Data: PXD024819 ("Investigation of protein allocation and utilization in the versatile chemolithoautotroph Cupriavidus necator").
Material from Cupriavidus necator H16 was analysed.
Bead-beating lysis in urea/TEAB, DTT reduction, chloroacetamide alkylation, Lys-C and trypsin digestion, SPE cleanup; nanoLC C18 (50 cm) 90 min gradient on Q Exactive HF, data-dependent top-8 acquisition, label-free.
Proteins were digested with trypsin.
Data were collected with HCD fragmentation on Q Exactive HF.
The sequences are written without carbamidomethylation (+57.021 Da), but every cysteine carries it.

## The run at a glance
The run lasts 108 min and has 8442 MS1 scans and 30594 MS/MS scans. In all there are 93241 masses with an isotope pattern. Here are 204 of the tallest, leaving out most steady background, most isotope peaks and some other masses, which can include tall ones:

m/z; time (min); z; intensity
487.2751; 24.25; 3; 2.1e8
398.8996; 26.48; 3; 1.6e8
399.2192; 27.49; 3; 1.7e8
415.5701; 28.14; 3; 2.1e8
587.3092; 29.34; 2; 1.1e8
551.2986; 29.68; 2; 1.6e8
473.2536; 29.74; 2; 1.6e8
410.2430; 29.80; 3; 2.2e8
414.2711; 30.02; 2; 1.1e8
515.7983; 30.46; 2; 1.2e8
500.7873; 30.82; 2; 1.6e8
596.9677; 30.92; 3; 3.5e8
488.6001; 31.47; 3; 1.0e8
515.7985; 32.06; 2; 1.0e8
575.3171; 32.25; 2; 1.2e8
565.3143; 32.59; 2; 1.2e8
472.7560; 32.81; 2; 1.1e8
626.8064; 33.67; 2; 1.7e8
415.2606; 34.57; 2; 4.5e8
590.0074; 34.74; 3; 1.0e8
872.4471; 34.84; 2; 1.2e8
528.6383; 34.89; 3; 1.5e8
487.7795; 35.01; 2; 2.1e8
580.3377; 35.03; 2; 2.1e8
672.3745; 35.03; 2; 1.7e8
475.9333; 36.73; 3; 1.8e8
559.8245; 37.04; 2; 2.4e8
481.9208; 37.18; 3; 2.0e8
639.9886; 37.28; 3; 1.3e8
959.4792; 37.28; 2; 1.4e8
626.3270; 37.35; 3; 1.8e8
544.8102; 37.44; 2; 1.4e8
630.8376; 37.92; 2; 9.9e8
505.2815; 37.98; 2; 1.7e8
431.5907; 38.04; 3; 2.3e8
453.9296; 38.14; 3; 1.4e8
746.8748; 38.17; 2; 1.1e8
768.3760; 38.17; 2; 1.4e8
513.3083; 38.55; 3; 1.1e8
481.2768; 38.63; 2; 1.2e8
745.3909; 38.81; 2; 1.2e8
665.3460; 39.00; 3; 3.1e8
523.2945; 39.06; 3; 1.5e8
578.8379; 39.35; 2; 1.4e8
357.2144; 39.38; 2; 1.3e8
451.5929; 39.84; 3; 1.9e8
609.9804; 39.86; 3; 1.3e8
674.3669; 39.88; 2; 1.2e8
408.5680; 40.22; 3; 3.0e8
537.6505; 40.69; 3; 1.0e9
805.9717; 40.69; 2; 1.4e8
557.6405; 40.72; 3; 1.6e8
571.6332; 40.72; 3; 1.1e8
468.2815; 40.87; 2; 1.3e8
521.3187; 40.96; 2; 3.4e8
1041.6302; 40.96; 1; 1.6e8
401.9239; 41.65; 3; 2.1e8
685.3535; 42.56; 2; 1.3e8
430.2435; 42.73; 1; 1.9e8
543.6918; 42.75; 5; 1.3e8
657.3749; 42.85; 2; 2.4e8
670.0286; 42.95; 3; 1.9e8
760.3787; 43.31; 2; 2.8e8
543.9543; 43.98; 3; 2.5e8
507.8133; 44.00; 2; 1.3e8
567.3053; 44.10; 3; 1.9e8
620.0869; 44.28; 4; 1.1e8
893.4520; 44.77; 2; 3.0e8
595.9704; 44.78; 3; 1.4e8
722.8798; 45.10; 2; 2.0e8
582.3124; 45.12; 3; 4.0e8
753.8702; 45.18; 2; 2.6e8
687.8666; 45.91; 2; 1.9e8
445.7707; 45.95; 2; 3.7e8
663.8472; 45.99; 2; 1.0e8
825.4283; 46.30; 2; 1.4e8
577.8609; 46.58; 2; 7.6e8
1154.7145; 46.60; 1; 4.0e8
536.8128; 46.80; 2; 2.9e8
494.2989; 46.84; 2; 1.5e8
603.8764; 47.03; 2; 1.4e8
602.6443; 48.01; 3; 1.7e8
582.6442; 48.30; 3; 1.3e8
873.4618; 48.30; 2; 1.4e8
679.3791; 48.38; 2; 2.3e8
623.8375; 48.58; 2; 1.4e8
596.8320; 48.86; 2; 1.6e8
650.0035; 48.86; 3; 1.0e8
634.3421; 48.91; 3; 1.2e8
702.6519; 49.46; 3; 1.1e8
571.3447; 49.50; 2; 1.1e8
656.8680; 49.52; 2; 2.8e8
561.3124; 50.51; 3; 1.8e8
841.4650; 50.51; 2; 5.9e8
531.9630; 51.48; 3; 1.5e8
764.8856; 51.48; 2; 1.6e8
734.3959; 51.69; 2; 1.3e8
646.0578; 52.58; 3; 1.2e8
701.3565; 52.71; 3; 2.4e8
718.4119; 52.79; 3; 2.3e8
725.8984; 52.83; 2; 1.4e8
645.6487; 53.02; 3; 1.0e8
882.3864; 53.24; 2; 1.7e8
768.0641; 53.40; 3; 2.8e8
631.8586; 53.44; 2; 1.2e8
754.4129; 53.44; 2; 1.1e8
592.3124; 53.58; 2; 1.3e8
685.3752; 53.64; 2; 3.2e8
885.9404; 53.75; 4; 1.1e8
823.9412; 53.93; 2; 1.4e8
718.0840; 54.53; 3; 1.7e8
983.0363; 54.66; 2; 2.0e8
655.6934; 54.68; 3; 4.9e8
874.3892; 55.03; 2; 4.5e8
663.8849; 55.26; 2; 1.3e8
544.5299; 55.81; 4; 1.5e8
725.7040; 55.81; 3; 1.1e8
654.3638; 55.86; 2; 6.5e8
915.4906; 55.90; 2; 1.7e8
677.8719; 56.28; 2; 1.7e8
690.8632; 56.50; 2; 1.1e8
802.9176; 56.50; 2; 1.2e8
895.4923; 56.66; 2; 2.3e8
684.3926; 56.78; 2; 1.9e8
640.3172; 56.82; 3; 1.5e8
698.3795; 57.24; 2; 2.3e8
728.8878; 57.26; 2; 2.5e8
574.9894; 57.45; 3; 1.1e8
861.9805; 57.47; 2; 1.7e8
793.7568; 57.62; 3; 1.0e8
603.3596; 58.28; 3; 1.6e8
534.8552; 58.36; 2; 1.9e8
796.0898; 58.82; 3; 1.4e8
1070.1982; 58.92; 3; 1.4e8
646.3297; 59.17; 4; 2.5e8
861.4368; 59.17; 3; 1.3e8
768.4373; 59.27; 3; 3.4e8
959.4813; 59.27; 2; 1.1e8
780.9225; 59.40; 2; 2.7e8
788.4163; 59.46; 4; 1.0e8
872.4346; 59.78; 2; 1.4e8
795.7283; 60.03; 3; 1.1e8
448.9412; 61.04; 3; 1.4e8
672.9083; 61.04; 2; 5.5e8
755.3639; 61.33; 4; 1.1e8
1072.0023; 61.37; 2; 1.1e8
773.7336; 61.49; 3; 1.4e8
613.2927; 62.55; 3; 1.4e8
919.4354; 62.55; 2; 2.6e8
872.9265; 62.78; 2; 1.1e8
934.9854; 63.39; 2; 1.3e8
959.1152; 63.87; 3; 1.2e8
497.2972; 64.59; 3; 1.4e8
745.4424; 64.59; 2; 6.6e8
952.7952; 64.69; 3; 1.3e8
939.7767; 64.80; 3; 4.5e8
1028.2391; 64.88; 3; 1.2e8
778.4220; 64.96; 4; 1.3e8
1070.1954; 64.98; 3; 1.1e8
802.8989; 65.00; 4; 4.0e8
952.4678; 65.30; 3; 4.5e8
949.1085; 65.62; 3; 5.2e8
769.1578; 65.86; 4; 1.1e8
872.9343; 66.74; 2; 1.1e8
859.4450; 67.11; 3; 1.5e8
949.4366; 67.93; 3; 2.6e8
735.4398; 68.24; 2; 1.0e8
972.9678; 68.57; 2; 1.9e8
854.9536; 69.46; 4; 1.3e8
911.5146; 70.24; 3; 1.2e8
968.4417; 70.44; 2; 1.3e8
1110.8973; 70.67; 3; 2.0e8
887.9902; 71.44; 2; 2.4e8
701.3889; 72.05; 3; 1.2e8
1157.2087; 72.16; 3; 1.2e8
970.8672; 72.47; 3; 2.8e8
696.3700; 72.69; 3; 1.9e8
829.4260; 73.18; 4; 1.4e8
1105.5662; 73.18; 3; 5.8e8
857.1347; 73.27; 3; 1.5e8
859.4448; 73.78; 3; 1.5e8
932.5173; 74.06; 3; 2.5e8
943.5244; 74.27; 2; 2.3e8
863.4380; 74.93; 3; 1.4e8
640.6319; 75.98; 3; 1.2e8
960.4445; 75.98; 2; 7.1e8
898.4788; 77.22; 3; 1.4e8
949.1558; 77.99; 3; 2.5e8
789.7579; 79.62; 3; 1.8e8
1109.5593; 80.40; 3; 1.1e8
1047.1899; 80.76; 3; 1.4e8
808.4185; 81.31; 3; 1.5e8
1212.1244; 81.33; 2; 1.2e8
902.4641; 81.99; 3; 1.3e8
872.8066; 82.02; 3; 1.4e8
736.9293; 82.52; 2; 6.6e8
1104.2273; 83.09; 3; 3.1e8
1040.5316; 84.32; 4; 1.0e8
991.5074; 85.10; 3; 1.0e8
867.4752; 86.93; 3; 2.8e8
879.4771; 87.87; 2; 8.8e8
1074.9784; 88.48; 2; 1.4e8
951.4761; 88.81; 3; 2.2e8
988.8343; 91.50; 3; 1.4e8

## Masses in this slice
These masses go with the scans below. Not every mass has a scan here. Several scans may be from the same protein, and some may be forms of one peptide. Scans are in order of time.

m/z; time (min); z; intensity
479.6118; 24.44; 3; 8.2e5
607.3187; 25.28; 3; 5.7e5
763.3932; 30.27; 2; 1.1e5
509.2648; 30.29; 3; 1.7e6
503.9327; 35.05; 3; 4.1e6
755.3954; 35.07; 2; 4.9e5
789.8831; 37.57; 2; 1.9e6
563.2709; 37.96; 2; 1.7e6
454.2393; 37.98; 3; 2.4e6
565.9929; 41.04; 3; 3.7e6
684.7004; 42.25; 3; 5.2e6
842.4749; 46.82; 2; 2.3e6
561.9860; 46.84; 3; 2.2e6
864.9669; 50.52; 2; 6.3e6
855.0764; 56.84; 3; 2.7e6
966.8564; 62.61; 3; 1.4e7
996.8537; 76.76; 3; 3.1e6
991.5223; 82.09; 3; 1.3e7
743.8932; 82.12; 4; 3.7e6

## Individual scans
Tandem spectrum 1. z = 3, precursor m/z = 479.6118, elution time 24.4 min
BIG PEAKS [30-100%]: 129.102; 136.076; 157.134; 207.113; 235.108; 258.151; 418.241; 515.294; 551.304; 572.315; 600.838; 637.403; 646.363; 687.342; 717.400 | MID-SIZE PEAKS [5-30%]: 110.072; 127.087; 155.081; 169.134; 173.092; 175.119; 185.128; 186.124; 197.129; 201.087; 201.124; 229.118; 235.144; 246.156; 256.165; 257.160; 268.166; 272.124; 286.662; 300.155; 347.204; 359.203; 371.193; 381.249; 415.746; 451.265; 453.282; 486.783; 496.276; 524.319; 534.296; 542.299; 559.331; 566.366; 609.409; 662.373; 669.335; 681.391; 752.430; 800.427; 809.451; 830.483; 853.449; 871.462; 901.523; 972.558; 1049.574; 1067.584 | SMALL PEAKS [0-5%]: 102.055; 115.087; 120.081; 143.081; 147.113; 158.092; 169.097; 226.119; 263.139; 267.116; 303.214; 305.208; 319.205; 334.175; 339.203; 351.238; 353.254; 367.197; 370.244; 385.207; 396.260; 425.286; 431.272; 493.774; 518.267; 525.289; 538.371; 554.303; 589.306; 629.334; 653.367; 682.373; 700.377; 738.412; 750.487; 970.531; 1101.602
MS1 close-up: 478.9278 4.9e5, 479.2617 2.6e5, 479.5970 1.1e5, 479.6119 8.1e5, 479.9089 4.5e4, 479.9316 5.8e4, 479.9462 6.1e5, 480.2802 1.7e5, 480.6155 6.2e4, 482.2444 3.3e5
Proposed sequence: IAGKPVAIDGPATAR (99%)
Ions assigned:
* 572.32 = y6
* 687.34 = y7
* 637.40 = b7
* 515.29 = y5
* 157.13 = a2
* 258.15 = y5++
* 418.24 = y4
* 1067.58 = y11
* 185.13 = b2
* 268.17 = int PVA
* 871.46 = y9
* 300.16 = int AID
* 347.20 = y3
* 534.30 = y11++
* 175.12 = y1
* 800.43 = y8
* 669.34 = y7-H2O
* 1049.57 = y11-H2O
* 381.25 = int PVAI
* 662.37 = y14++
* 496.28 = int PVAID
* 286.66 = y6++
* 246.16 = y2
* 853.45 = y9-H2O
* 566.37 = b6
* 257.16 = int AGK
* 609.41 = a7
* 370.24 = b4
* 226.12 = int GPA
* 538.37 = a6
* 396.26 = int KPVA
* 525.29 = y11-H2O++
* 750.49 = b8
* 970.53 = y10
* 653.37 = y14-H2O++
* 554.30 = y6-H2O
* 319.21 = b7++
* 158.09 = y1-NH3
Another precursor seems to contribute: AYVEAALASQQRK/3 at m/z 478.93, with y1 147.11, b2 235.11, y2 303.21, b3 334.18, y3 431.27, y4 559.33, y5 646.36, y6 717.40, y7 830.48, y8 901.52, y9 972.56, y10 1101.60

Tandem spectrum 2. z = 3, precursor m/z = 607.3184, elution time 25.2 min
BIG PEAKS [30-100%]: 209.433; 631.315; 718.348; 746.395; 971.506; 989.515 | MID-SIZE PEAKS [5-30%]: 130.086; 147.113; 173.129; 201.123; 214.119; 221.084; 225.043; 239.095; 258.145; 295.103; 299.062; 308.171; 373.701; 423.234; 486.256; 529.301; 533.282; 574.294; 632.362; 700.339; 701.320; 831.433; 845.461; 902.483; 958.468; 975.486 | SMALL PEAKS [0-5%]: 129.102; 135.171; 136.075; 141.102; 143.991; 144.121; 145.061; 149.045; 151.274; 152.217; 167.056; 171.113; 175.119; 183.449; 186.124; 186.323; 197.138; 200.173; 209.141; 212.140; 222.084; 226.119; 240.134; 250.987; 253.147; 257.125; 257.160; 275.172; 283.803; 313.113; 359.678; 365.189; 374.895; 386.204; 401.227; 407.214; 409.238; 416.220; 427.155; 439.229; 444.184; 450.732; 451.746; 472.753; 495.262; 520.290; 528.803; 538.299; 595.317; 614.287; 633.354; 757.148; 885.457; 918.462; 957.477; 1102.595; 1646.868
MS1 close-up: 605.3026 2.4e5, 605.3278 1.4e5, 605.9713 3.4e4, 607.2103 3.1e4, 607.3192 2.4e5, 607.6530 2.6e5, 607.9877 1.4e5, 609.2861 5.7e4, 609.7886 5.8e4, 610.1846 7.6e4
Proposed sequence: VAHPQVNVGSLSGGNQQK (99%)
Ions assigned:
* 718.35 = y7
* 631.32 = y6
* 971.51 = b10-H2O
* 746.40 = b7
* 989.52 = b10
* 902.48 = b9
* 845.46 = b8
* 574.29 = y5
* 373.70 = b7++
* 308.17 = b3
* 831.43 = y8
* 423.23 = b8++
* 701.32 = y7-NH3
* 173.13 = int SL-CO
* 975.49 = y10
* 201.12 = int SL
* 700.34 = y7-H2O
* 147.11 = y1
* 258.15 = y2-NH3
* 214.12 = int VN
* 533.28 = b5
* 486.26 = b10-H2O++
* 130.09 = y1-NH3
* 957.48 = y10-H2O
* 129.10 = y1-H2O
* 145.06 = int GS
* 538.30 = int PQVNV
* 918.46 = y9
* 495.26 = b10++
* 186.12 = int VN-CO
* 451.75 = b9++
* 386.20 = y3-NH3
* 226.12 = int PQ
* 275.17 = y2
* 595.32 = b12++
* 1102.60 = b11
* 614.29 = y6-NH3
* 257.16 = y2-H2O
* 439.23 = int PQVN
* 359.68 = y7++
* 885.46 = b9-NH3
* 171.11 = b2
* 365.19 = b7-NH3++
* 407.21 = y8-H2O++
* 416.22 = y8++
* 450.73 = y9-H2O++
* 257.13 = int QQ

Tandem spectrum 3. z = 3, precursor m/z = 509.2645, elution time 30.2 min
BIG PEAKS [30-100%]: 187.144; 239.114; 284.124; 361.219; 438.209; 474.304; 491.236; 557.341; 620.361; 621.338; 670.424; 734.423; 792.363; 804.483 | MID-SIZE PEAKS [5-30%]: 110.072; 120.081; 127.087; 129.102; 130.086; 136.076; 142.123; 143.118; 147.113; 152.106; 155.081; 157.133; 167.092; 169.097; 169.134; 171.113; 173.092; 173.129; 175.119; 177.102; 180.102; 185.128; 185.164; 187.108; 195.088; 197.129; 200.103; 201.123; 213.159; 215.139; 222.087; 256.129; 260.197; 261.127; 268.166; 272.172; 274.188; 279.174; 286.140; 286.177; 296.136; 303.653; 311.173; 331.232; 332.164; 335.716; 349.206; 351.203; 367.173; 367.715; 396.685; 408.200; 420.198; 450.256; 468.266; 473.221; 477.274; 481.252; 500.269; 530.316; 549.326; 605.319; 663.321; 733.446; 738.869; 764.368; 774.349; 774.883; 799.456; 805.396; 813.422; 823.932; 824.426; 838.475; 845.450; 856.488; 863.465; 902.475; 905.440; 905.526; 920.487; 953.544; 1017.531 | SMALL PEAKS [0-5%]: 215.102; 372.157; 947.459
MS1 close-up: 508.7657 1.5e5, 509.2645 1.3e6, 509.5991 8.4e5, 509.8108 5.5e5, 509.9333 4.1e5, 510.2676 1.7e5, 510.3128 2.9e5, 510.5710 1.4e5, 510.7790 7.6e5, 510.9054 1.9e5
Proposed sequence: THGAAAPGEIM[Oxidation]LSVR (99%)
Ions assigned:
* 792.36 = b9
* 621.34 = y5
* 474.30 = y4
* 557.34 = y5-CH4SO
* 361.22 = y3
* 284.12 = int PGE
* 239.11 = b2
* 438.21 = b5
* 734.42 = y6
* 491.24 = b6-H2O
* 670.42 = y6-CH4SO
* 175.12 = y1
* 920.49 = y8
* 663.32 = b8
* 155.08 = int PG
* 110.07 = imm. H
* 856.49 = y8-CH4SO
* 500.27 = y9-H2O++
* 367.17 = b4
* 173.13 = int LS-CO
* 367.72 = y6++
* 905.44 = b10
* 261.13 = int IM[Oxidation]
* 195.09 = int HG
* 279.17 = y5-CH4SO++
* 296.14 = b3
* 863.47 = y7
* 274.19 = y2
* 311.17 = y5++
* 187.11 = int SV
* 953.54 = y9-CH4SO
* 127.09 = int PG-CO
* 396.69 = b9++
* 902.48 = y8-H2O
* 335.72 = y6-CH4SO++
* 200.10 = int GAA
* 764.37 = a9
* 169.10 = int AP
* 201.12 = int LS
* 420.20 = b5-H2O
* 774.35 = b9-H2O
* 332.16 = b8++
* 303.65 = b7++
* 1017.53 = y9
* 167.09 = int HG-CO
* 845.45 = y7-H2O

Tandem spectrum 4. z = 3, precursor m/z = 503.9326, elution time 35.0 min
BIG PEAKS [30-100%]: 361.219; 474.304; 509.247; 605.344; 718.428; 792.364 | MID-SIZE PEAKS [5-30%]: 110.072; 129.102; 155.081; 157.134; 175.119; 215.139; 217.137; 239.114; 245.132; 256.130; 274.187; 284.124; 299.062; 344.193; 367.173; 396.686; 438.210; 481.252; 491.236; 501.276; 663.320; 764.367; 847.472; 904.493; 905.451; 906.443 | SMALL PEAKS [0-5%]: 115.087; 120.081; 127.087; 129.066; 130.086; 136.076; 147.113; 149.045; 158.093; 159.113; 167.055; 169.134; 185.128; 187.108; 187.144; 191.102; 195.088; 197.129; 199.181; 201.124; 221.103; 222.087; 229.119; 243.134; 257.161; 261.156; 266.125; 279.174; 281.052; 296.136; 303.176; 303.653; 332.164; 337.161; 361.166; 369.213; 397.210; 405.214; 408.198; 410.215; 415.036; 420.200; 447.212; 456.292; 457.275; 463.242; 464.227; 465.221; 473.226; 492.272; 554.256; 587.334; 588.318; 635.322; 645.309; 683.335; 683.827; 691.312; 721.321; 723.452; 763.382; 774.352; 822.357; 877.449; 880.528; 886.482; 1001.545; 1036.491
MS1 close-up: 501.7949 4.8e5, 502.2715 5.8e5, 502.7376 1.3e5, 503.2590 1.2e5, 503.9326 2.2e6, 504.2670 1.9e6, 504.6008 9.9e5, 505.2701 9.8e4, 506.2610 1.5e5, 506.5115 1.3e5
Against scan 3, the neutral mass is about 16.00 Da lighter. Shared peaks include that scan's b8++, b9, b9++, b10, y1, y2, y3 and y4. Moved by the same mass, divided by the ion's charge: scan 3's y5 to 605.34, y5++ to 303.18, y6 to 718.43, y7 to 847.47, y8 to 904.49.
Proposed sequence: THGAAAPGEIMLSVR (99%)
Ions assigned:
* 605.34 = y5
* 509.25 = b6
* 474.30 = y4
* 792.36 = b9
* 361.22 = y3
* 718.43 = y6
* 284.12 = int PGE
* 904.49 = y8
* 175.12 = y1
* 438.21 = b5
* 663.32 = b8
* 217.14 = int IM-CO
* 491.24 = b6-H2O
* 239.11 = b2
* 905.45 = b10
* 155.08 = int PG
* 481.25 = a6
* 245.13 = int IM
* 367.17 = b4
* 501.28 = y9++
* 764.37 = a9
* 274.19 = y2
* 847.47 = y7
* 110.07 = imm. H
* 396.69 = b9++
* 344.19 = y3-NH3
* 215.14 = int EI-CO
* 195.09 = int HG
* 303.18 = y5++
* 303.65 = b7++
* 296.14 = b3
* 257.16 = y2-NH3
* 774.35 = b9-H2O
* 158.09 = y1-NH3
* 332.16 = b8++
* 187.11 = int SV
* 420.20 = b5-H2O
* 886.48 = y8-H2O
* 397.21 = int PGEI
* 159.11 = int SV-CO
* 457.28 = y4-NH3
* 1001.55 = y9
* 492.27 = y9-H2O++
* 127.09 = int PG-CO
* 1036.49 = b11
* 410.22 = a5
* 645.31 = b8-H2O
* 243.13 = int EI
* 337.16 = int HGAA
* 456.29 = y4-H2O
* 877.45 = a10
* 201.12 = int LS
* 587.33 = y5-H2O
* 588.32 = y5-NH3
* 266.13 = int HGA
* 635.32 = a8
* 129.07 = int GA
* 221.10 = b2-H2O

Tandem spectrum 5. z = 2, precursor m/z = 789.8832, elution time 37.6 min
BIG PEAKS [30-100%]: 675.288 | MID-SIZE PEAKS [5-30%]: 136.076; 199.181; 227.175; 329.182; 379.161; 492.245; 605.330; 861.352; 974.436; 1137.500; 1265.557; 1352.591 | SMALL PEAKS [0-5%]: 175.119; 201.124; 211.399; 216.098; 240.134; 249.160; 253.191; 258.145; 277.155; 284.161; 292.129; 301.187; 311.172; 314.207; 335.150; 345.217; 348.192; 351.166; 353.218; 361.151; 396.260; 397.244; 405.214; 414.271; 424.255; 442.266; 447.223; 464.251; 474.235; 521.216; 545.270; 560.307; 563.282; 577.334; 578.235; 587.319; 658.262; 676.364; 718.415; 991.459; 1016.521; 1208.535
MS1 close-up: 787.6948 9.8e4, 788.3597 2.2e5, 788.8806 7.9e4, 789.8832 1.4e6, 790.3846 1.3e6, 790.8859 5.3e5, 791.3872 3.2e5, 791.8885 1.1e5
Proposed sequence: ILSGAYIADPGGECR (99%)
Ions assigned:
* 675.29 = y6
* 861.35 = y8
* 974.44 = y9
* 1137.50 = y10
* 199.18 = a2
* 1352.59 = y13
* 227.18 = b2
* 329.18 = int LSGA
* 605.33 = b6
* 379.16 = int SGAY
* 1265.56 = y12
* 136.08 = imm. Y
* 216.10 = int SGA
* 577.33 = a6
* 442.27 = b5
* 587.32 = b6-H2O
* 335.15 = y2
* 414.27 = a5
* 1208.54 = y11
* 314.21 = b3
* 292.13 = int GAY
* 175.12 = y1
* 277.16 = int YI
* 424.26 = b5-H2O
* 249.16 = int YI-CO
* 658.26 = y6-NH3
* 405.21 = int GAYI
* 201.12 = int LS
* 578.24 = y5
* 521.22 = y4
* 718.42 = b7
* 258.15 = int LSG
* 240.13 = int LSG-H2O
* 348.19 = int AYI
* 353.22 = b4-H2O

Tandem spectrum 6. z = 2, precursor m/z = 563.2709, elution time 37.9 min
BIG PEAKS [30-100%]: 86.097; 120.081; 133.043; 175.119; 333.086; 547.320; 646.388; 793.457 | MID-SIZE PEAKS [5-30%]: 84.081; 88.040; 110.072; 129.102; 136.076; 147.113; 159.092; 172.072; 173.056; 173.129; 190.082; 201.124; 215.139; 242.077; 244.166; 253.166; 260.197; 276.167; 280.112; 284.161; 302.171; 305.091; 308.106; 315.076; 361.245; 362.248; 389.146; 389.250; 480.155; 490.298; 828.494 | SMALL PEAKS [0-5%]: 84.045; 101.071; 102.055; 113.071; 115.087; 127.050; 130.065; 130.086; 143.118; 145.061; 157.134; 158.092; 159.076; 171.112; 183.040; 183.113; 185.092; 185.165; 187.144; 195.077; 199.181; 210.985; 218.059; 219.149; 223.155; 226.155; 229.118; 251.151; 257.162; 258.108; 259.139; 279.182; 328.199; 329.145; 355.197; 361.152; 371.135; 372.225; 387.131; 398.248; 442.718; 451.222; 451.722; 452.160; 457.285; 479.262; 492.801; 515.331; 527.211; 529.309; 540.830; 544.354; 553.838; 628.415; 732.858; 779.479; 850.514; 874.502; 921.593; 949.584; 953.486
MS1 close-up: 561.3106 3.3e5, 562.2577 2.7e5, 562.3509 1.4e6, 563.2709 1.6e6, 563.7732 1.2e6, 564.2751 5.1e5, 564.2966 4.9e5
Proposed sequence: DGCFVGTLTR (99%)
Ions assigned:
* 547.32 = y5
* 646.39 = y6
* 333.09 = b3
* 793.46 = y7
* 133.04 = imm. C(cam)
* 86.10 = imm. L/I
* 120.08 = imm. F
* 175.12 = y1
* 280.11 = int CF-CO
* 490.30 = y4
* 173.06 = b2
* 305.09 = a3
* 315.08 = b3-H2O
* 276.17 = y2
* 480.16 = b4
* 308.11 = int CF
* 88.04 = a1
* 389.25 = y3
* 215.14 = int TL
* 529.31 = y5-H2O
* 218.06 = int GC
* 145.06 = a2
* 452.16 = a4
* 158.09 = y1-NH3
* 187.14 = int TL-CO
* 259.14 = y2-NH3
* 159.08 = int GT
* 953.49 = y8
* 372.23 = y3-NH3

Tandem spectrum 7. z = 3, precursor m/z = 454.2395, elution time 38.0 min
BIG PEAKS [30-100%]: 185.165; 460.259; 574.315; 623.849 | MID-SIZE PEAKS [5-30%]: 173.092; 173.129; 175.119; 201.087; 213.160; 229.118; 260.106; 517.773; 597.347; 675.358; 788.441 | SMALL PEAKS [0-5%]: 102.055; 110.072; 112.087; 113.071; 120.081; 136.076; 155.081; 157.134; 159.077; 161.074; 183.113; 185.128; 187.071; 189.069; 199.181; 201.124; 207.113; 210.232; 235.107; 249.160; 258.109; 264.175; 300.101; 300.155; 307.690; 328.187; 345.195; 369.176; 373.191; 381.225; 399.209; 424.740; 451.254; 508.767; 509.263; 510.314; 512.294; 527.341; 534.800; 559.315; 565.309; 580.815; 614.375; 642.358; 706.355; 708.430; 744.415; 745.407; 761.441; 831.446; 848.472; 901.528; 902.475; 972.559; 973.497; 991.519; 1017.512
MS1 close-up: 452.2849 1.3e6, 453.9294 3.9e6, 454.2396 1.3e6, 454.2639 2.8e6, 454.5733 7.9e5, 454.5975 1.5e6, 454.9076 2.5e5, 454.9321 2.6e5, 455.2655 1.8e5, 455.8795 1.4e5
Proposed sequence: AEGMAIIYISHR (90%)
Ions assigned:
* 175.12 = y1
* 173.09 = a2
* 675.36 = y5
* 788.44 = y6
* 201.09 = b2
* 399.21 = y3
* 102.06 = imm. E
* 512.29 = y4
* 136.08 = imm. Y
* 112.09 = imm. R-NH3
* 901.53 = y7
* 258.11 = b3
* 972.56 = y8
* 110.07 = imm. H
* 580.82 = y10++
Another precursor seems to contribute: IVLDASFSPVRR/3 at m/z 453.93, with b2 213.16, y4 527.34, y5 614.38, y6 761.44, y7 848.47

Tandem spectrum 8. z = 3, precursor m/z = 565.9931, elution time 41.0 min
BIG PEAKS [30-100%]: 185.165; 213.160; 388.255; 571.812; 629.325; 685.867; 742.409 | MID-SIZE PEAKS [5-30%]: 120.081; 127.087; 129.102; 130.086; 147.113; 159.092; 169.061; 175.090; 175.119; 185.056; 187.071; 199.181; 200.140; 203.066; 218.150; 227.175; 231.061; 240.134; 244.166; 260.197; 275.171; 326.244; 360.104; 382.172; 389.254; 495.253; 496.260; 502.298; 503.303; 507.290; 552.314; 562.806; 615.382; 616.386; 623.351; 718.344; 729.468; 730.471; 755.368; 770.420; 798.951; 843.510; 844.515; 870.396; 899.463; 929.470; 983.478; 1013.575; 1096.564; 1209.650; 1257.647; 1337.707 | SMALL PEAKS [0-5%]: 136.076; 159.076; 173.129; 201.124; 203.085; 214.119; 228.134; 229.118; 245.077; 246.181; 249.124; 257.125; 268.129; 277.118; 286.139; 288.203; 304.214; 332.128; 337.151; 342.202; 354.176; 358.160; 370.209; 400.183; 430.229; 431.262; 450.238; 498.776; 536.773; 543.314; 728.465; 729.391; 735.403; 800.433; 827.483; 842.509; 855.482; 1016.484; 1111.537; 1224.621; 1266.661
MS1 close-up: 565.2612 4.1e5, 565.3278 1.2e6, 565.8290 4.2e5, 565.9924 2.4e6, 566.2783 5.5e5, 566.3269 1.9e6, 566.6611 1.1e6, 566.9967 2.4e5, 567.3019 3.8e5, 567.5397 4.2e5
Proposed sequence: VLILDEPTRGVDIGAK (99%)
Ions assigned:
* 742.41 = y14++
* 185.17 = a2
* 685.87 = y13++
* 213.16 = b2
* 629.33 = y12++
* 388.26 = y4
* 571.81 = y11++
* 147.11 = y1
* 199.18 = int LI-CO
* 798.95 = y15++
* 129.10 = y1-H2O
* 130.09 = y1-NH3
* 275.17 = y3
* 507.29 = y10++
* 227.18 = int LI
* 218.15 = y2
* 200.14 = y2-H2O
* 1013.58 = y10
* 1257.65 = y12
* 562.81 = y11-H2O++
* 326.24 = b3
* 245.08 = int DE
* 201.12 = y2-NH3
* 342.20 = int ILD
* 229.12 = int LD
* 286.14 = int DIG
* 358.16 = int LDE
* 498.78 = y10-NH3++
Another precursor seems to contribute: DDEFAYTIR/2 at m/z 565.26, with y1 175.12, b2 231.06, y2 288.20, b3 360.10, y3 389.25, y4 552.31, y5 623.35, y6 770.42, y7 899.46

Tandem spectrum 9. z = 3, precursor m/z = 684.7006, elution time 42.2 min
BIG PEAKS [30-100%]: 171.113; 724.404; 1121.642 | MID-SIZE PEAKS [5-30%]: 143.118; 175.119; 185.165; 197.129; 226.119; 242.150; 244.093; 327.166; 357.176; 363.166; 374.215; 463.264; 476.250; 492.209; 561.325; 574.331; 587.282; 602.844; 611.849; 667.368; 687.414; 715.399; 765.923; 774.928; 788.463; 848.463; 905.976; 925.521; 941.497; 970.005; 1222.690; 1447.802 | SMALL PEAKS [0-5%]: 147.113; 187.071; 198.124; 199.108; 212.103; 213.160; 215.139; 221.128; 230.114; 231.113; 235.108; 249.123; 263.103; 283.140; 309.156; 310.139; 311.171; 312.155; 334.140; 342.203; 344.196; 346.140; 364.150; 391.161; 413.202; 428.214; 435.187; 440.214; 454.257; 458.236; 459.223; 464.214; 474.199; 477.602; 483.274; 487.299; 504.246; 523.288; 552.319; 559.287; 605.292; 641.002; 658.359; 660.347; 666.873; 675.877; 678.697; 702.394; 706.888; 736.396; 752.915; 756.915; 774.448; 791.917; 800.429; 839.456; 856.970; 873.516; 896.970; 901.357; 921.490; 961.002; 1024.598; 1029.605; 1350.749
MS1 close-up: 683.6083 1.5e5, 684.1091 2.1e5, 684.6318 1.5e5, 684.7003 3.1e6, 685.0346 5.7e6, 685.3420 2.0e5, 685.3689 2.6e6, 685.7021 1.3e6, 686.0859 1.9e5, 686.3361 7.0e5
Proposed sequence: LGADFTPQTPVHTLSIAQR (99%)
Ions assigned:
* 724.40 = y13++
* 1121.64 = y10
* 171.11 = b2
* 774.93 = y14++
* 327.17 = int TPQ
* 357.18 = b4
* 715.40 = y13-H2O++
* 226.12 = int PQ
* 788.46 = y7
* 925.52 = y8
* 970.01 = y18++
* 611.85 = y11++
* 1222.69 = y11
* 1447.80 = y13
* 242.15 = b3
* 561.33 = y10++
* 244.09 = int GAD
* 574.33 = y5
* 905.98 = y16++
* 848.46 = y15++
* 687.41 = y6
* 463.26 = y8++
* 765.92 = y14-H2O++
* 143.12 = a2
* 667.37 = y12-NH3++
* 587.28 = b6-H2O
* 197.13 = int PV
* 374.22 = y3
* 941.50 = y17++
* 476.25 = a5
* 175.12 = y1
* 602.84 = y11-H2O++
* 839.46 = y15-H2O++
* 235.11 = int DF-CO
* 309.16 = int TPQ-H2O
* 391.16 = int GADF
* 249.12 = int FT
* 263.10 = int DF
* 896.97 = y16-H2O++
* 346.14 = int DFT-H2O
* 552.32 = y10-H2O++
* 961.00 = y18-H2O++
* 428.21 = int TPQT
* 504.25 = b5
* 334.14 = int ADF
* 1350.75 = y12
* 666.87 = y12-H2O++
* 215.14 = int TL
* 605.29 = b6
* 675.88 = y12++
* 221.13 = int FT-CO
* 454.26 = y8-H2O++
* 523.29 = int PQTPV
* 1024.60 = y9
* 198.12 = int PQ-CO
* 435.19 = int ADFT
* 660.35 = int PQTPVH
* 364.15 = int DFT
* 230.11 = int QT
* 231.11 = int FT-H2O
* 678.70 = precursor-H2O+++
* 487.30 = y4
* 212.10 = int QT-H2O
* 199.11 = int TP
* 187.07 = int AD
Another precursor seems to contribute: LVELQADQQGVVDLSGVRK/3 at m/z 685.38, with y1 147.11, b2 213.16, b3 342.20, y7 774.45, y8 873.52, y10 1029.61

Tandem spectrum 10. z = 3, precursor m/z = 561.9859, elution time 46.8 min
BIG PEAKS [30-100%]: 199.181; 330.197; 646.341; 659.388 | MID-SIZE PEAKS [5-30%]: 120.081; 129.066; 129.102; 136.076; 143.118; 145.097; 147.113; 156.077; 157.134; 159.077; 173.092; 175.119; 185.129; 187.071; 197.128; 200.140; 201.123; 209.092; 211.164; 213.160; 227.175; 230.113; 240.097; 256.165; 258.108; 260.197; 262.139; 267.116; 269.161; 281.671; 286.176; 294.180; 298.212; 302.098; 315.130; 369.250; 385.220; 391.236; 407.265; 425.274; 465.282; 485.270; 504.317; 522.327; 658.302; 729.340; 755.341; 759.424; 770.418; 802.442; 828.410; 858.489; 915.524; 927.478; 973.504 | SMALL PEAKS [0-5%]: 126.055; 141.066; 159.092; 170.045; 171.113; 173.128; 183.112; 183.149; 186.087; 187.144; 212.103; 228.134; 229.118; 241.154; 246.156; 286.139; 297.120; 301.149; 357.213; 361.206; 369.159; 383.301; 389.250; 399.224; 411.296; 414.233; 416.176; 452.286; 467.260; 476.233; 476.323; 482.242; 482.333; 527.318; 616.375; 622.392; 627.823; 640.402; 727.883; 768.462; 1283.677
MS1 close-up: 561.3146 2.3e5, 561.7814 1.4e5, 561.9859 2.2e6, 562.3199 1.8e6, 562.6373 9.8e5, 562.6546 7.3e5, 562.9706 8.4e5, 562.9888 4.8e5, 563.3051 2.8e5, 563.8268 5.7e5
Proposed sequence: IIALATGAGEQPPPVLH (99%)
Ions assigned:
* 659.39 = y6
* 199.18 = a2
* 330.20 = y6++
* 227.18 = b2
* 298.21 = b3
* 156.08 = y1
* 465.28 = y4
* 504.32 = int PPPVL
* 770.42 = y7-NH3
* 269.16 = y2
* 281.67 = y5++
* 407.27 = int PPVL
* 315.13 = int GEQ
* 369.25 = int IALA
* 391.24 = int PPPV
* 294.18 = int PPV
* 286.18 = int LAT
* 230.11 = int ATG
* 240.10 = int AGE-H2O
* 256.17 = int ALA
* 973.50 = y9
* 258.11 = int AGE
* 212.10 = int ATG-H2O
* 411.30 = b4
* 357.21 = int ALAT
* 186.09 = int GAG
* 622.39 = b7-H2O
* 383.30 = a4
* 301.15 = int ATGA
* 640.40 = b7
* 482.33 = b5
* 297.12 = int GEQ-H2O
* 768.46 = b9

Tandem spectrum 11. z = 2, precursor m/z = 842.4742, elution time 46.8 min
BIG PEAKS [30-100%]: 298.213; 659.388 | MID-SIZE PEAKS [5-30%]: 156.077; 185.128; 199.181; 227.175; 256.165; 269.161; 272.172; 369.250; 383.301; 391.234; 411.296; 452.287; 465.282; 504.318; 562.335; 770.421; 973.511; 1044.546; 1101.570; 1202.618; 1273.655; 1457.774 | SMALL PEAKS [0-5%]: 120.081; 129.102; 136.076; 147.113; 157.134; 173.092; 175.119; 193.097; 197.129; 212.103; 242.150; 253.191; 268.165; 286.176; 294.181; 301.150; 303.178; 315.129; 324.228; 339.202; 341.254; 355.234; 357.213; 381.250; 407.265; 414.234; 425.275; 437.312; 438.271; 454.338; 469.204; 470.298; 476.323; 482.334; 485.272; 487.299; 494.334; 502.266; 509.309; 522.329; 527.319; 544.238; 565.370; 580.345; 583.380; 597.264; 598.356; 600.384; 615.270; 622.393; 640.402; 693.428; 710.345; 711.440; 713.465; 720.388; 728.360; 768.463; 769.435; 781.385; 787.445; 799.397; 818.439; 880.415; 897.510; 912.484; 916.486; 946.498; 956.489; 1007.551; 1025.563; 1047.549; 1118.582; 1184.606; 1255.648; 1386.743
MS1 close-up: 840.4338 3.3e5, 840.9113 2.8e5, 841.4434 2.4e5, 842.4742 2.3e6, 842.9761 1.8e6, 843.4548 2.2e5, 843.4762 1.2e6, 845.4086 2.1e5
Same neutral mass as scan 10, in a different charge state and at about the same time. The peaks in common include that scan's b5, b7, b9, y1, y2, y4, y6 and y9.
Proposed sequence: IIALATGAGEQPPPVLH (99%)
Ions assigned:
* 659.39 = y6
* 298.21 = b3
* 1202.62 = y12
* 227.18 = b2
* 562.34 = y5
* 199.18 = a2
* 1101.57 = y11
* 973.51 = y9
* 369.25 = int IALA
* 1273.66 = y13
* 504.32 = int PPPVL
* 156.08 = y1
* 770.42 = y7-NH3
* 1044.55 = y10
* 185.13 = int IA
* 256.17 = int ALA
* 391.23 = int PPPV
* 465.28 = y4
* 411.30 = b4
* 383.30 = a4
* 1457.77 = y15
* 269.16 = y2
* 482.33 = b5
* 157.13 = int IA-CO
* 1386.74 = y14
* 565.37 = b6-H2O
* 357.21 = int ALAT
* 1255.65 = y13-H2O
* 622.39 = b7-H2O
* 693.43 = b8-H2O
* 787.45 = y7
* 1007.55 = b11-H2O
* 407.27 = int PPVL
* 711.44 = b8
* 640.40 = b7
* 897.51 = b10
* 454.34 = a5
* 1184.61 = y12-H2O
* 286.18 = int LAT
* 315.13 = int GEQ
* 197.13 = int PV
* 583.38 = b6
* 173.09 = int AT
* 916.49 = y8
* 1025.56 = b11
* 768.46 = b9
* 294.18 = int PPV
* 268.17 = int LAT-H2O
* 301.15 = int ATGA
* 956.49 = y9-NH3
* 720.39 = y15-H2O++

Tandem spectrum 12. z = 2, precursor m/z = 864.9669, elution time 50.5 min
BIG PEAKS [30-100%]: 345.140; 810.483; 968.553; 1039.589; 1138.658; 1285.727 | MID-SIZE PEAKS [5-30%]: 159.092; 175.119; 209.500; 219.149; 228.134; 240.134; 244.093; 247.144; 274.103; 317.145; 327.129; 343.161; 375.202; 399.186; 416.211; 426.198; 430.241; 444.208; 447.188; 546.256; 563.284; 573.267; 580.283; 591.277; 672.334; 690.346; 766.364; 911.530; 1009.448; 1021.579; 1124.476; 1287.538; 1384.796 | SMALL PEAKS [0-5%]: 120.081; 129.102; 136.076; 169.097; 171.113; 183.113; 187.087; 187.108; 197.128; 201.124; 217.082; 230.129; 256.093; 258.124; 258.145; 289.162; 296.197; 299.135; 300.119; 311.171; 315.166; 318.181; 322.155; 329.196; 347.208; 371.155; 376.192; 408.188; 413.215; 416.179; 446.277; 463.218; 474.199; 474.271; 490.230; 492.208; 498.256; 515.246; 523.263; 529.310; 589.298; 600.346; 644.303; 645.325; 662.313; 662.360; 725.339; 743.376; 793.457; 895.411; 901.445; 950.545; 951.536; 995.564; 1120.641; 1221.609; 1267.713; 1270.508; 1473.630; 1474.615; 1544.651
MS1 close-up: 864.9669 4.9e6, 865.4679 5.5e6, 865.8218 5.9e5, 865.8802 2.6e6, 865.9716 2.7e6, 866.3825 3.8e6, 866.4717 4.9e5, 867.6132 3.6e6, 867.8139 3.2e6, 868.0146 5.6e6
Proposed sequence: TDGAVFVAGTPLAVTGPR (99%)
Ions assigned:
* 1039.59 = y11
* 968.55 = y10
* 1285.73 = y13
* 1138.66 = y12
* 810.48 = y8
* 345.14 = b4
* 444.21 = b5
* 274.10 = b3
* 573.27 = b6-H2O
* 591.28 = b6
* 911.53 = y9
* 426.20 = b5-H2O
* 244.09 = int DGA
* 416.21 = a5
* 317.15 = a4
* 247.14 = int VF
* 343.16 = int DGAV
* 1384.80 = y14
* 327.13 = b4-H2O
* 1021.58 = y11-H2O
* 228.13 = int GAV
* 375.20 = int GAVF
* 563.28 = a6
* 430.24 = y4
* 219.15 = int VF-CO
* 175.12 = y1
* 672.33 = b7-H2O
* 690.35 = b7
* 120.08 = imm. F
* 1267.71 = y13-H2O
* 950.55 = y10-H2O
* 217.08 = b2
* 1120.64 = y12-H2O
* 201.12 = int VT
* 743.38 = b8-H2O
* 329.20 = y3
* 529.31 = y5
* 256.09 = b3-H2O
* 600.35 = y6
* 318.18 = int AVF
* 171.11 = int AV
* 793.46 = y8-NH3
* 901.45 = b10-H2O
* 183.11 = int VT-H2O
* 413.22 = y4-NH3
Another precursor seems to contribute: VSAWYDNEWGFSNR/2 at m/z 865.88, with b2 187.11, b3 258.15, y2 289.16, y3 376.19, y4 523.26, y5 580.28, y6 766.36, y7 895.41, y8 1009.45, y9 1124.48, y10 1287.54, y12 1544.65

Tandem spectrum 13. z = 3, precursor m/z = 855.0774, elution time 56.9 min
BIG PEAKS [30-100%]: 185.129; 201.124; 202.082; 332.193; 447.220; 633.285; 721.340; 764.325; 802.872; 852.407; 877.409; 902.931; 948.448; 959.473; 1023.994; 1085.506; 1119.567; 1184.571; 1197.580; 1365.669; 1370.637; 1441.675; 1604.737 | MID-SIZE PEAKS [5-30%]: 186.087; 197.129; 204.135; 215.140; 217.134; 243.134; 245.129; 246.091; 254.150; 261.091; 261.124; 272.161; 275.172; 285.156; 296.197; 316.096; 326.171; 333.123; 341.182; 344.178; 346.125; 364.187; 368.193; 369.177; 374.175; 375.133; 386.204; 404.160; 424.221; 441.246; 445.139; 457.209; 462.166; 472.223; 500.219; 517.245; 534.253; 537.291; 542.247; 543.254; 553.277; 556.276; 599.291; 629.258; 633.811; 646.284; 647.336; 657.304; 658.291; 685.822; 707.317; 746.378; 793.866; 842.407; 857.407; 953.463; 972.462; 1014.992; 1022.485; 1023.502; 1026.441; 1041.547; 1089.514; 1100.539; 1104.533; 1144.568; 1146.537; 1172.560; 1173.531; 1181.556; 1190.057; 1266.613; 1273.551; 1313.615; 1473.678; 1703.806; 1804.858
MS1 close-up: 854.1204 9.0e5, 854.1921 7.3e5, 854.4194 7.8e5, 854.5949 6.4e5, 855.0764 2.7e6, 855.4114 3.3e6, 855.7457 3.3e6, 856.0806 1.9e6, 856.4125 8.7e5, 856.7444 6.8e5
Proposed sequence: ALSNMELTVYAGEVHALMGEN[Deamidated]GAGK (99%)
Ions assigned:
* 802.87 = y16++
* 902.93 = y18++
* 1085.51 = y11
* 332.19 = y4
* 1604.74 = y16
* 948.45 = y10
* 447.22 = y5
* 185.13 = b2
* 1370.64 = y14
* 852.41 = y17++
* 633.29 = y7
* 1441.68 = y15
* 202.08 = int SN
* 764.33 = y8
* 1023.99 = y20++
* 877.41 = y9
* 721.34 = y15++
* 201.12 = int LS
* 1184.57 = y12
* 685.82 = y14++
* 517.25 = b5
* 204.14 = y2
* 333.12 = int SNM
* 1089.51 = y21++
* 1190.06 = y23++
* 1104.53 = b10-H2O
* 543.25 = y11++
* 272.16 = b3
* 534.25 = y11-H2O++
* 215.14 = int LT
* 368.19 = b4-H2O
* 1014.99 = y20-H2O++
* 462.17 = int SNME
* 629.26 = b6-NH3
* 369.18 = b4-NH3
* 1313.62 = y13
* 261.09 = int ME
* 386.20 = b4
* 375.13 = int NME
* 646.28 = b6
* 1146.54 = y22++
* 275.17 = y3
* 1703.81 = y17
* 197.13 = int LT-H2O
* 243.13 = int EL
* 246.09 = int NM
* 364.19 = int TVY
* 1804.86 = y18
* 254.15 = b3-H2O
* 842.41 = b8-H2O
* 793.87 = y16-H2O++
* 500.22 = b5-NH3
* 374.18 = int MEL
* 186.09 = int GAG

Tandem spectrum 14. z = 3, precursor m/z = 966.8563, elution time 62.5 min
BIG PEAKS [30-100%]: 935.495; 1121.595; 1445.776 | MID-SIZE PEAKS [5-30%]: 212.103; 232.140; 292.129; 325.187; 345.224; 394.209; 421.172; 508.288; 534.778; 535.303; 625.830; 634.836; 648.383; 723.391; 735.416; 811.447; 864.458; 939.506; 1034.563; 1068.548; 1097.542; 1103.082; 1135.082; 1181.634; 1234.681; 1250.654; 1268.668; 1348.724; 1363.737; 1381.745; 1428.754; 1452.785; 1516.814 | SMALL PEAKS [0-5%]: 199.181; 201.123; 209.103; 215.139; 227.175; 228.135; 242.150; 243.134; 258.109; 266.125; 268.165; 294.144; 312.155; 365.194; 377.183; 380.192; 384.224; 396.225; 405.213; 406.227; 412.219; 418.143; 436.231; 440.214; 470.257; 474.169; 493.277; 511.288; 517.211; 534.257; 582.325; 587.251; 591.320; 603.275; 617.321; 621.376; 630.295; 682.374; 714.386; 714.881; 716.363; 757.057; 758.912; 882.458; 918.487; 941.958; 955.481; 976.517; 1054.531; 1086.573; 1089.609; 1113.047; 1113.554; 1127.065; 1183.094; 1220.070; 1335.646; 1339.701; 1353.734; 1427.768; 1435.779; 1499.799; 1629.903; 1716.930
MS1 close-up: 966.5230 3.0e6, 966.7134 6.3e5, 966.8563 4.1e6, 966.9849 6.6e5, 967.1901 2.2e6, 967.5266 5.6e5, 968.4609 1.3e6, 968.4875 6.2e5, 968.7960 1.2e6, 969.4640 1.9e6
Proposed sequence: AHGVAVIYQELSLAPNLSVAENIYLGR at M+1 (99%)
Ions assigned:
* 1445.78 = y13
* 935.50 = y8
* 1121.60 = y10
* 1452.79 = b14
* 648.38 = b7
* 1516.81 = y14
* 1068.55 = b10
* 723.39 = y13++
* 212.10 = int PN
* 1250.65 = b12-H2O
* 1034.56 = y9
* 535.30 = b6
* 534.78 = b10++
* 939.51 = b9
* 864.46 = y7
* 811.45 = b8
* 325.19 = int PNL
* 1181.63 = b11
* 508.29 = y4
* 625.83 = b12-H2O++
* 735.42 = y6
* 1363.74 = b13-H2O
* 232.14 = y2
* 1234.68 = y11
* 1268.67 = b12
* 1381.75 = b13
* 292.13 = int YQ
* 1428.75 = y13-NH3
* 634.84 = b12++
* 1348.72 = y12
* 345.22 = y3
* 421.17 = int YQE
* 258.11 = int QE
* 436.23 = b5
* 209.10 = b2
* 470.26 = b9++
* 412.22 = int PNLS
* 1716.93 = y16
* 201.12 = int LS
* 365.19 = b4
* 1629.90 = y15
* 534.26 = int IYQE
* 621.38 = y5
* 591.32 = b11++
* 758.91 = y14++
* 406.23 = b8++
* 1427.77 = y13-H2O
* 396.23 = int LAPN
* 714.88 = y13-NH3++
* 266.13 = b3
* 714.39 = y13-H2O++
* 243.13 = int EL
* 682.37 = b13-H2O++
* 228.14 = int NL
* 215.14 = int EL-CO
* 405.21 = int IYQ
* 1499.80 = y14-NH3
* 582.33 = int PNLSVA
* 511.29 = int PNLSV

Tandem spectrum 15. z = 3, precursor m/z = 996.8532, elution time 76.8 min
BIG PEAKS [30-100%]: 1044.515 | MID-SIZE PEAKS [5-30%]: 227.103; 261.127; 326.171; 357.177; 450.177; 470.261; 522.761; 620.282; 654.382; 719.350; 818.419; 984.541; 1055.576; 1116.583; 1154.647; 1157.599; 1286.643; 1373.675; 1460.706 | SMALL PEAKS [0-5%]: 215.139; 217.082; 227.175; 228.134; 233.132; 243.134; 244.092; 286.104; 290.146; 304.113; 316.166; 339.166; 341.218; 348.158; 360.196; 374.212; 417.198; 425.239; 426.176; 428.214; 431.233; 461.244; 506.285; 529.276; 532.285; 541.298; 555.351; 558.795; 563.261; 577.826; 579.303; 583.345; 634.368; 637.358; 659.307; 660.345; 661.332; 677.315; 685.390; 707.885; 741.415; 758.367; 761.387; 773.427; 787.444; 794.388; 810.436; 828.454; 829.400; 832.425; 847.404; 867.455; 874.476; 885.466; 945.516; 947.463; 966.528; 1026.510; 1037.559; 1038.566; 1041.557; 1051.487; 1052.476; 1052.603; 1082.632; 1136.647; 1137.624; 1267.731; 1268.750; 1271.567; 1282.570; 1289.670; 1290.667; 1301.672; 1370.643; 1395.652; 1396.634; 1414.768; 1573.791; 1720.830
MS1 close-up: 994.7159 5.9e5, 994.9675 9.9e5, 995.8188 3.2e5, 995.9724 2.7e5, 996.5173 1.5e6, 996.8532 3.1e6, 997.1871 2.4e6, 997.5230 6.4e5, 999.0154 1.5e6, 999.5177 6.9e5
Proposed sequence: LINELASSGVAVLM[Oxidation]ISSELPEVVGLCDR at M+1 (99%)
Ions assigned:
* 1044.52 = y9
* 620.28 = y5
* 1157.60 = y10
* 1460.71 = y13
* 719.35 = y6
* 1373.68 = y12
* 522.76 = y9++
* 470.26 = b4
* 1154.65 = b12
* 818.42 = y7
* 1055.58 = b11
* 1286.64 = y11
* 227.10 = int PE
* 450.18 = y3
* 654.38 = b6
* 261.13 = int LM[Oxidation]
* 357.18 = int INE
* 984.54 = b10
* 326.17 = int PEV
* 1573.79 = y14
* 583.35 = b5
* 947.46 = y8
* 244.09 = int NE
* 461.24 = int LM[Oxidation]IS
* 425.24 = int PEVV
* 1414.77 = b14
* 227.18 = b2
* 1267.73 = b13
* 341.22 = b3
* 741.42 = b7
* 428.21 = int NELA
* 374.21 = int LM[Oxidation]I
* 563.26 = y4
* 339.17 = int INE-H2O
* 348.16 = int M[Oxidation]IS
* 579.30 = y10++
* 233.13 = int LM[Oxidation]-CO
* 867.46 = b9-H2O
* 360.20 = int VLM[Oxidation]
* 228.13 = int IN
* 966.53 = b10-H2O
* 286.10 = int SSE-H2O
* 431.23 = int AVLM[Oxidation]
* 555.35 = a5
* 885.47 = b9
* 810.44 = b8-H2O
* 1720.83 = y15
* 215.14 = int EL-CO
* 1038.57 = b11-H2O 13C
* 243.13 = int EL
* 828.45 = b8
* 217.08 = int SE
* 637.36 = b6-NH3
* 290.15 = y2
* 304.11 = int SSE
* 417.20 = int ISSE
* 1026.51 = y9-H2O
* 1137.62 = b12-NH3
* 1037.56 = b11-H2O

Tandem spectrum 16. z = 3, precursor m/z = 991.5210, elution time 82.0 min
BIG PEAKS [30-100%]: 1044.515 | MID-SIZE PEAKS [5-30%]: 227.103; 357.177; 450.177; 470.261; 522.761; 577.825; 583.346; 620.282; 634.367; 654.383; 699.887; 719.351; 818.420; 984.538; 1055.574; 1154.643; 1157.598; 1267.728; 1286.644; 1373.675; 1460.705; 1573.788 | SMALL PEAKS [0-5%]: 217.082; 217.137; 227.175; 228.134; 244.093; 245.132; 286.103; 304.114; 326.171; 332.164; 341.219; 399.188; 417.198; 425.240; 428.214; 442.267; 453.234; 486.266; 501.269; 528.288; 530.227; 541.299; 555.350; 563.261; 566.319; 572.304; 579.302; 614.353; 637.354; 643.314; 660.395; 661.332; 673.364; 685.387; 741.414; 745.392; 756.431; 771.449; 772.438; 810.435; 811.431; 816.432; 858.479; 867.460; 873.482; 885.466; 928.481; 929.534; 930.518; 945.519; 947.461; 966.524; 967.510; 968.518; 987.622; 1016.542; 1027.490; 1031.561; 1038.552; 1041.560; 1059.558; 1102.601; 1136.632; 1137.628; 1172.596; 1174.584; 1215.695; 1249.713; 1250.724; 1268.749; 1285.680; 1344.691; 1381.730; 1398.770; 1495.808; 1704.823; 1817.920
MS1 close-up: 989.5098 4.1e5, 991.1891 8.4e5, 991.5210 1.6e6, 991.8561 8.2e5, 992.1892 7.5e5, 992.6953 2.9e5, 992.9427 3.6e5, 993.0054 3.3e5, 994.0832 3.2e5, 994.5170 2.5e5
Proposed sequence: LINELASSGVAVLMISSELPEVVGLCDR at M+1 (99%)
Ions assigned:
* 1044.52 = y9
* 1157.60 = y10
* 620.28 = y5
* 1460.71 = y13
* 1154.64 = b12
* 719.35 = y6
* 1373.68 = y12
* 1286.64 = y11
* 522.76 = y9++
* 1055.57 = b11
* 818.42 = y7
* 470.26 = b4
* 1267.73 = b13
* 654.38 = b6
* 450.18 = y3
* 583.35 = b5
* 1573.79 = y14
* 227.10 = int PE
* 357.18 = int INE
* 984.54 = b10
* 326.17 = int PEV
* 1398.77 = b14
* 341.22 = b3
* 947.46 = y8
* 428.21 = int NELA
* 244.09 = int NE
* 245.13 = int LM
* 227.18 = b2
* 1704.82 = y15
* 563.26 = y4
* 425.24 = int PEVV
* 332.16 = int MIS
* 885.47 = b9
* 217.14 = int LM-CO
* 741.41 = b7
* 286.10 = int SSE-H2O
* 555.35 = a5
* 1137.63 = b12-H2O 13C
* 304.11 = int SSE
* 417.20 = int ISSE
* 1381.73 = b14-NH3
* 1027.49 = y9-NH3
* 579.30 = y10++
* 867.46 = b9-H2O
* 1817.92 = y16
* 1136.63 = b12-H2O
* 637.35 = b6-NH3
* 228.13 = int IN
* 217.08 = int SE
* 1250.72 = b13-H2O 13C
* 968.52 = b10-NH3 13C
* 967.51 = b10-NH3
* 811.43 = b8-H2O 13C
* 810.44 = b8-H2O
* 453.23 = b4-NH3
* 966.52 = b10-H2O
* 1038.55 = b11-NH3
* 566.32 = b5-NH3
* 442.27 = a4
* 1249.71 = b13-H2O

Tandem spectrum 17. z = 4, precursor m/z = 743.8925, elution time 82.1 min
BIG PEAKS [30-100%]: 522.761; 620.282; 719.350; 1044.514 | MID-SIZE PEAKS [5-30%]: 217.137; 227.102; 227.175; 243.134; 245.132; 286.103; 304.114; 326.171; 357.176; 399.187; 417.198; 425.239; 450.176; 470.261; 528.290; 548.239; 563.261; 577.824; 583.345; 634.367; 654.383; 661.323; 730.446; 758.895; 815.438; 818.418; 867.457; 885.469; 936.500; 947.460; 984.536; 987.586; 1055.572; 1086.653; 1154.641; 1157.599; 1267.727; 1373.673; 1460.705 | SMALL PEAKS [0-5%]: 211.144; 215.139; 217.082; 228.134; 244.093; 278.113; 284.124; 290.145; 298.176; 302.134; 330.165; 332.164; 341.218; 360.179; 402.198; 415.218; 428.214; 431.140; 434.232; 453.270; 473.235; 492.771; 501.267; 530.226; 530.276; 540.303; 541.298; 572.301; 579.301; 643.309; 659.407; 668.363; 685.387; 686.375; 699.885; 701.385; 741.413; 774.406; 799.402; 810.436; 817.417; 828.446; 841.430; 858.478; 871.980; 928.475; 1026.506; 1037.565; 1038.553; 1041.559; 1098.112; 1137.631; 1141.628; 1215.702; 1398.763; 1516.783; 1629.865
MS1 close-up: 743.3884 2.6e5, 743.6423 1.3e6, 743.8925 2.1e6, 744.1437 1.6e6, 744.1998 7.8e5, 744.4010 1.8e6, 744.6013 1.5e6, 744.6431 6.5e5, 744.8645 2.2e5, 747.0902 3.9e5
Proposed sequence: LINELASSGVAVLMISSELPEVVGLCDR at M+1 (99%)
Ions assigned:
* 1044.51 = y9
* 620.28 = y5
* 719.35 = y6
* 522.76 = y9++
* 818.42 = y7
* 227.10 = int PE
* 1055.57 = b11
* 1154.64 = b12
* 326.17 = int PEV
* 450.18 = y3
* 563.26 = y4
* 947.46 = y8
* 470.26 = b4
* 984.54 = b10
* 1157.60 = y10
* 417.20 = int ISSE
* 654.38 = b6
* 1460.71 = y13
* 304.11 = int SSE
* 217.14 = int LM-CO
* 227.18 = b2
* 245.13 = int LM
* 1267.73 = b13
* 357.18 = int INE
* 885.47 = b9
* 583.35 = b5
* 425.24 = int PEVV
* 243.13 = int EL
* 286.10 = int SSE-H2O
* 867.46 = b9-H2O
* 1373.67 = y12
* 217.08 = int SE
* 579.30 = y10++
* 360.18 = y6++
* 244.09 = int NE
* 341.22 = b3
* 302.13 = y5-NH3++
* 211.14 = int LP
* 428.21 = int NELA
* 1037.57 = b11-H2O
* 1038.55 = b11-NH3
* 741.41 = b7
* 215.14 = int EL-CO
* 1398.76 = b14
* 330.17 = int SEL
* 228.13 = int IN
* 332.16 = int MIS
* 810.44 = b8-H2O
* 290.15 = y2
* 1026.51 = y9-H2O
* 828.45 = b8

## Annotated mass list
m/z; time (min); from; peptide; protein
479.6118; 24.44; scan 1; IAGKPVAIDGPATAR; frcA
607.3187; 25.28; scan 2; VAHPQVNVGSLSGGNQQK; frcA
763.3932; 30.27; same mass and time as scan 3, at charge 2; THGAAAPGEIM[Oxidation]LSVR; frcA
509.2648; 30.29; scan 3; THGAAAPGEIM[Oxidation]LSVR; frcA
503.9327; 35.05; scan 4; THGAAAPGEIMLSVR; frcA
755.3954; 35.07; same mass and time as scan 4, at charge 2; THGAAAPGEIMLSVR; frcA
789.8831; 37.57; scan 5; ILSGAYIADPGGECR; frcA
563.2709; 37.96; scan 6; DGCFVGTLTR; frcA
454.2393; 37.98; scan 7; AEGMAIIYISHR; frcA
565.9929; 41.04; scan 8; VLILDEPTRGVDIGAK; frcA
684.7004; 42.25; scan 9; LGADFTPQTPVHTLSIAQR; frcA
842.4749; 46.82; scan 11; IIALATGAGEQPPPVLH; frcA
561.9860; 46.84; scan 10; IIALATGAGEQPPPVLH; frcA
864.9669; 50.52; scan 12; TDGAVFVAGTPLAVTGPR; frcA
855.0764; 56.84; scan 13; ALSNMELTVYAGEVHALMGEN[Deamidated]GAGK; frcA
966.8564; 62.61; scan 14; AHGVAVIYQELSLAPNLSVAENIYLGR at M+1; frcA
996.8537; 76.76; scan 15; LINELASSGVAVLM[Oxidation]ISSELPEVVGLCDR at M+1; frcA
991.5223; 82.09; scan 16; LINELASSGVAVLMISSELPEVVGLCDR at M+1; frcA
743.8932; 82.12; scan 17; LINELASSGVAVLMISSELPEVVGLCDR at M+1; frcA

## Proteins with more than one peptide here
- Scans 1, 2, 3, 4, 5, 6, 7, 8, 9, 10, 11, 12, 13, 14, 15, 16 and 17: 13 peptides of ABC-type transporter, ATPase component: CUT2 family, fructose specific (frcA, Q0K139). These scans cover residues 41-65, 71-127, 151-169, 211-222, 238-247, 271-285, 330-347, 411-428, 441-456, 462-489 and 515-531 of its 531 residues.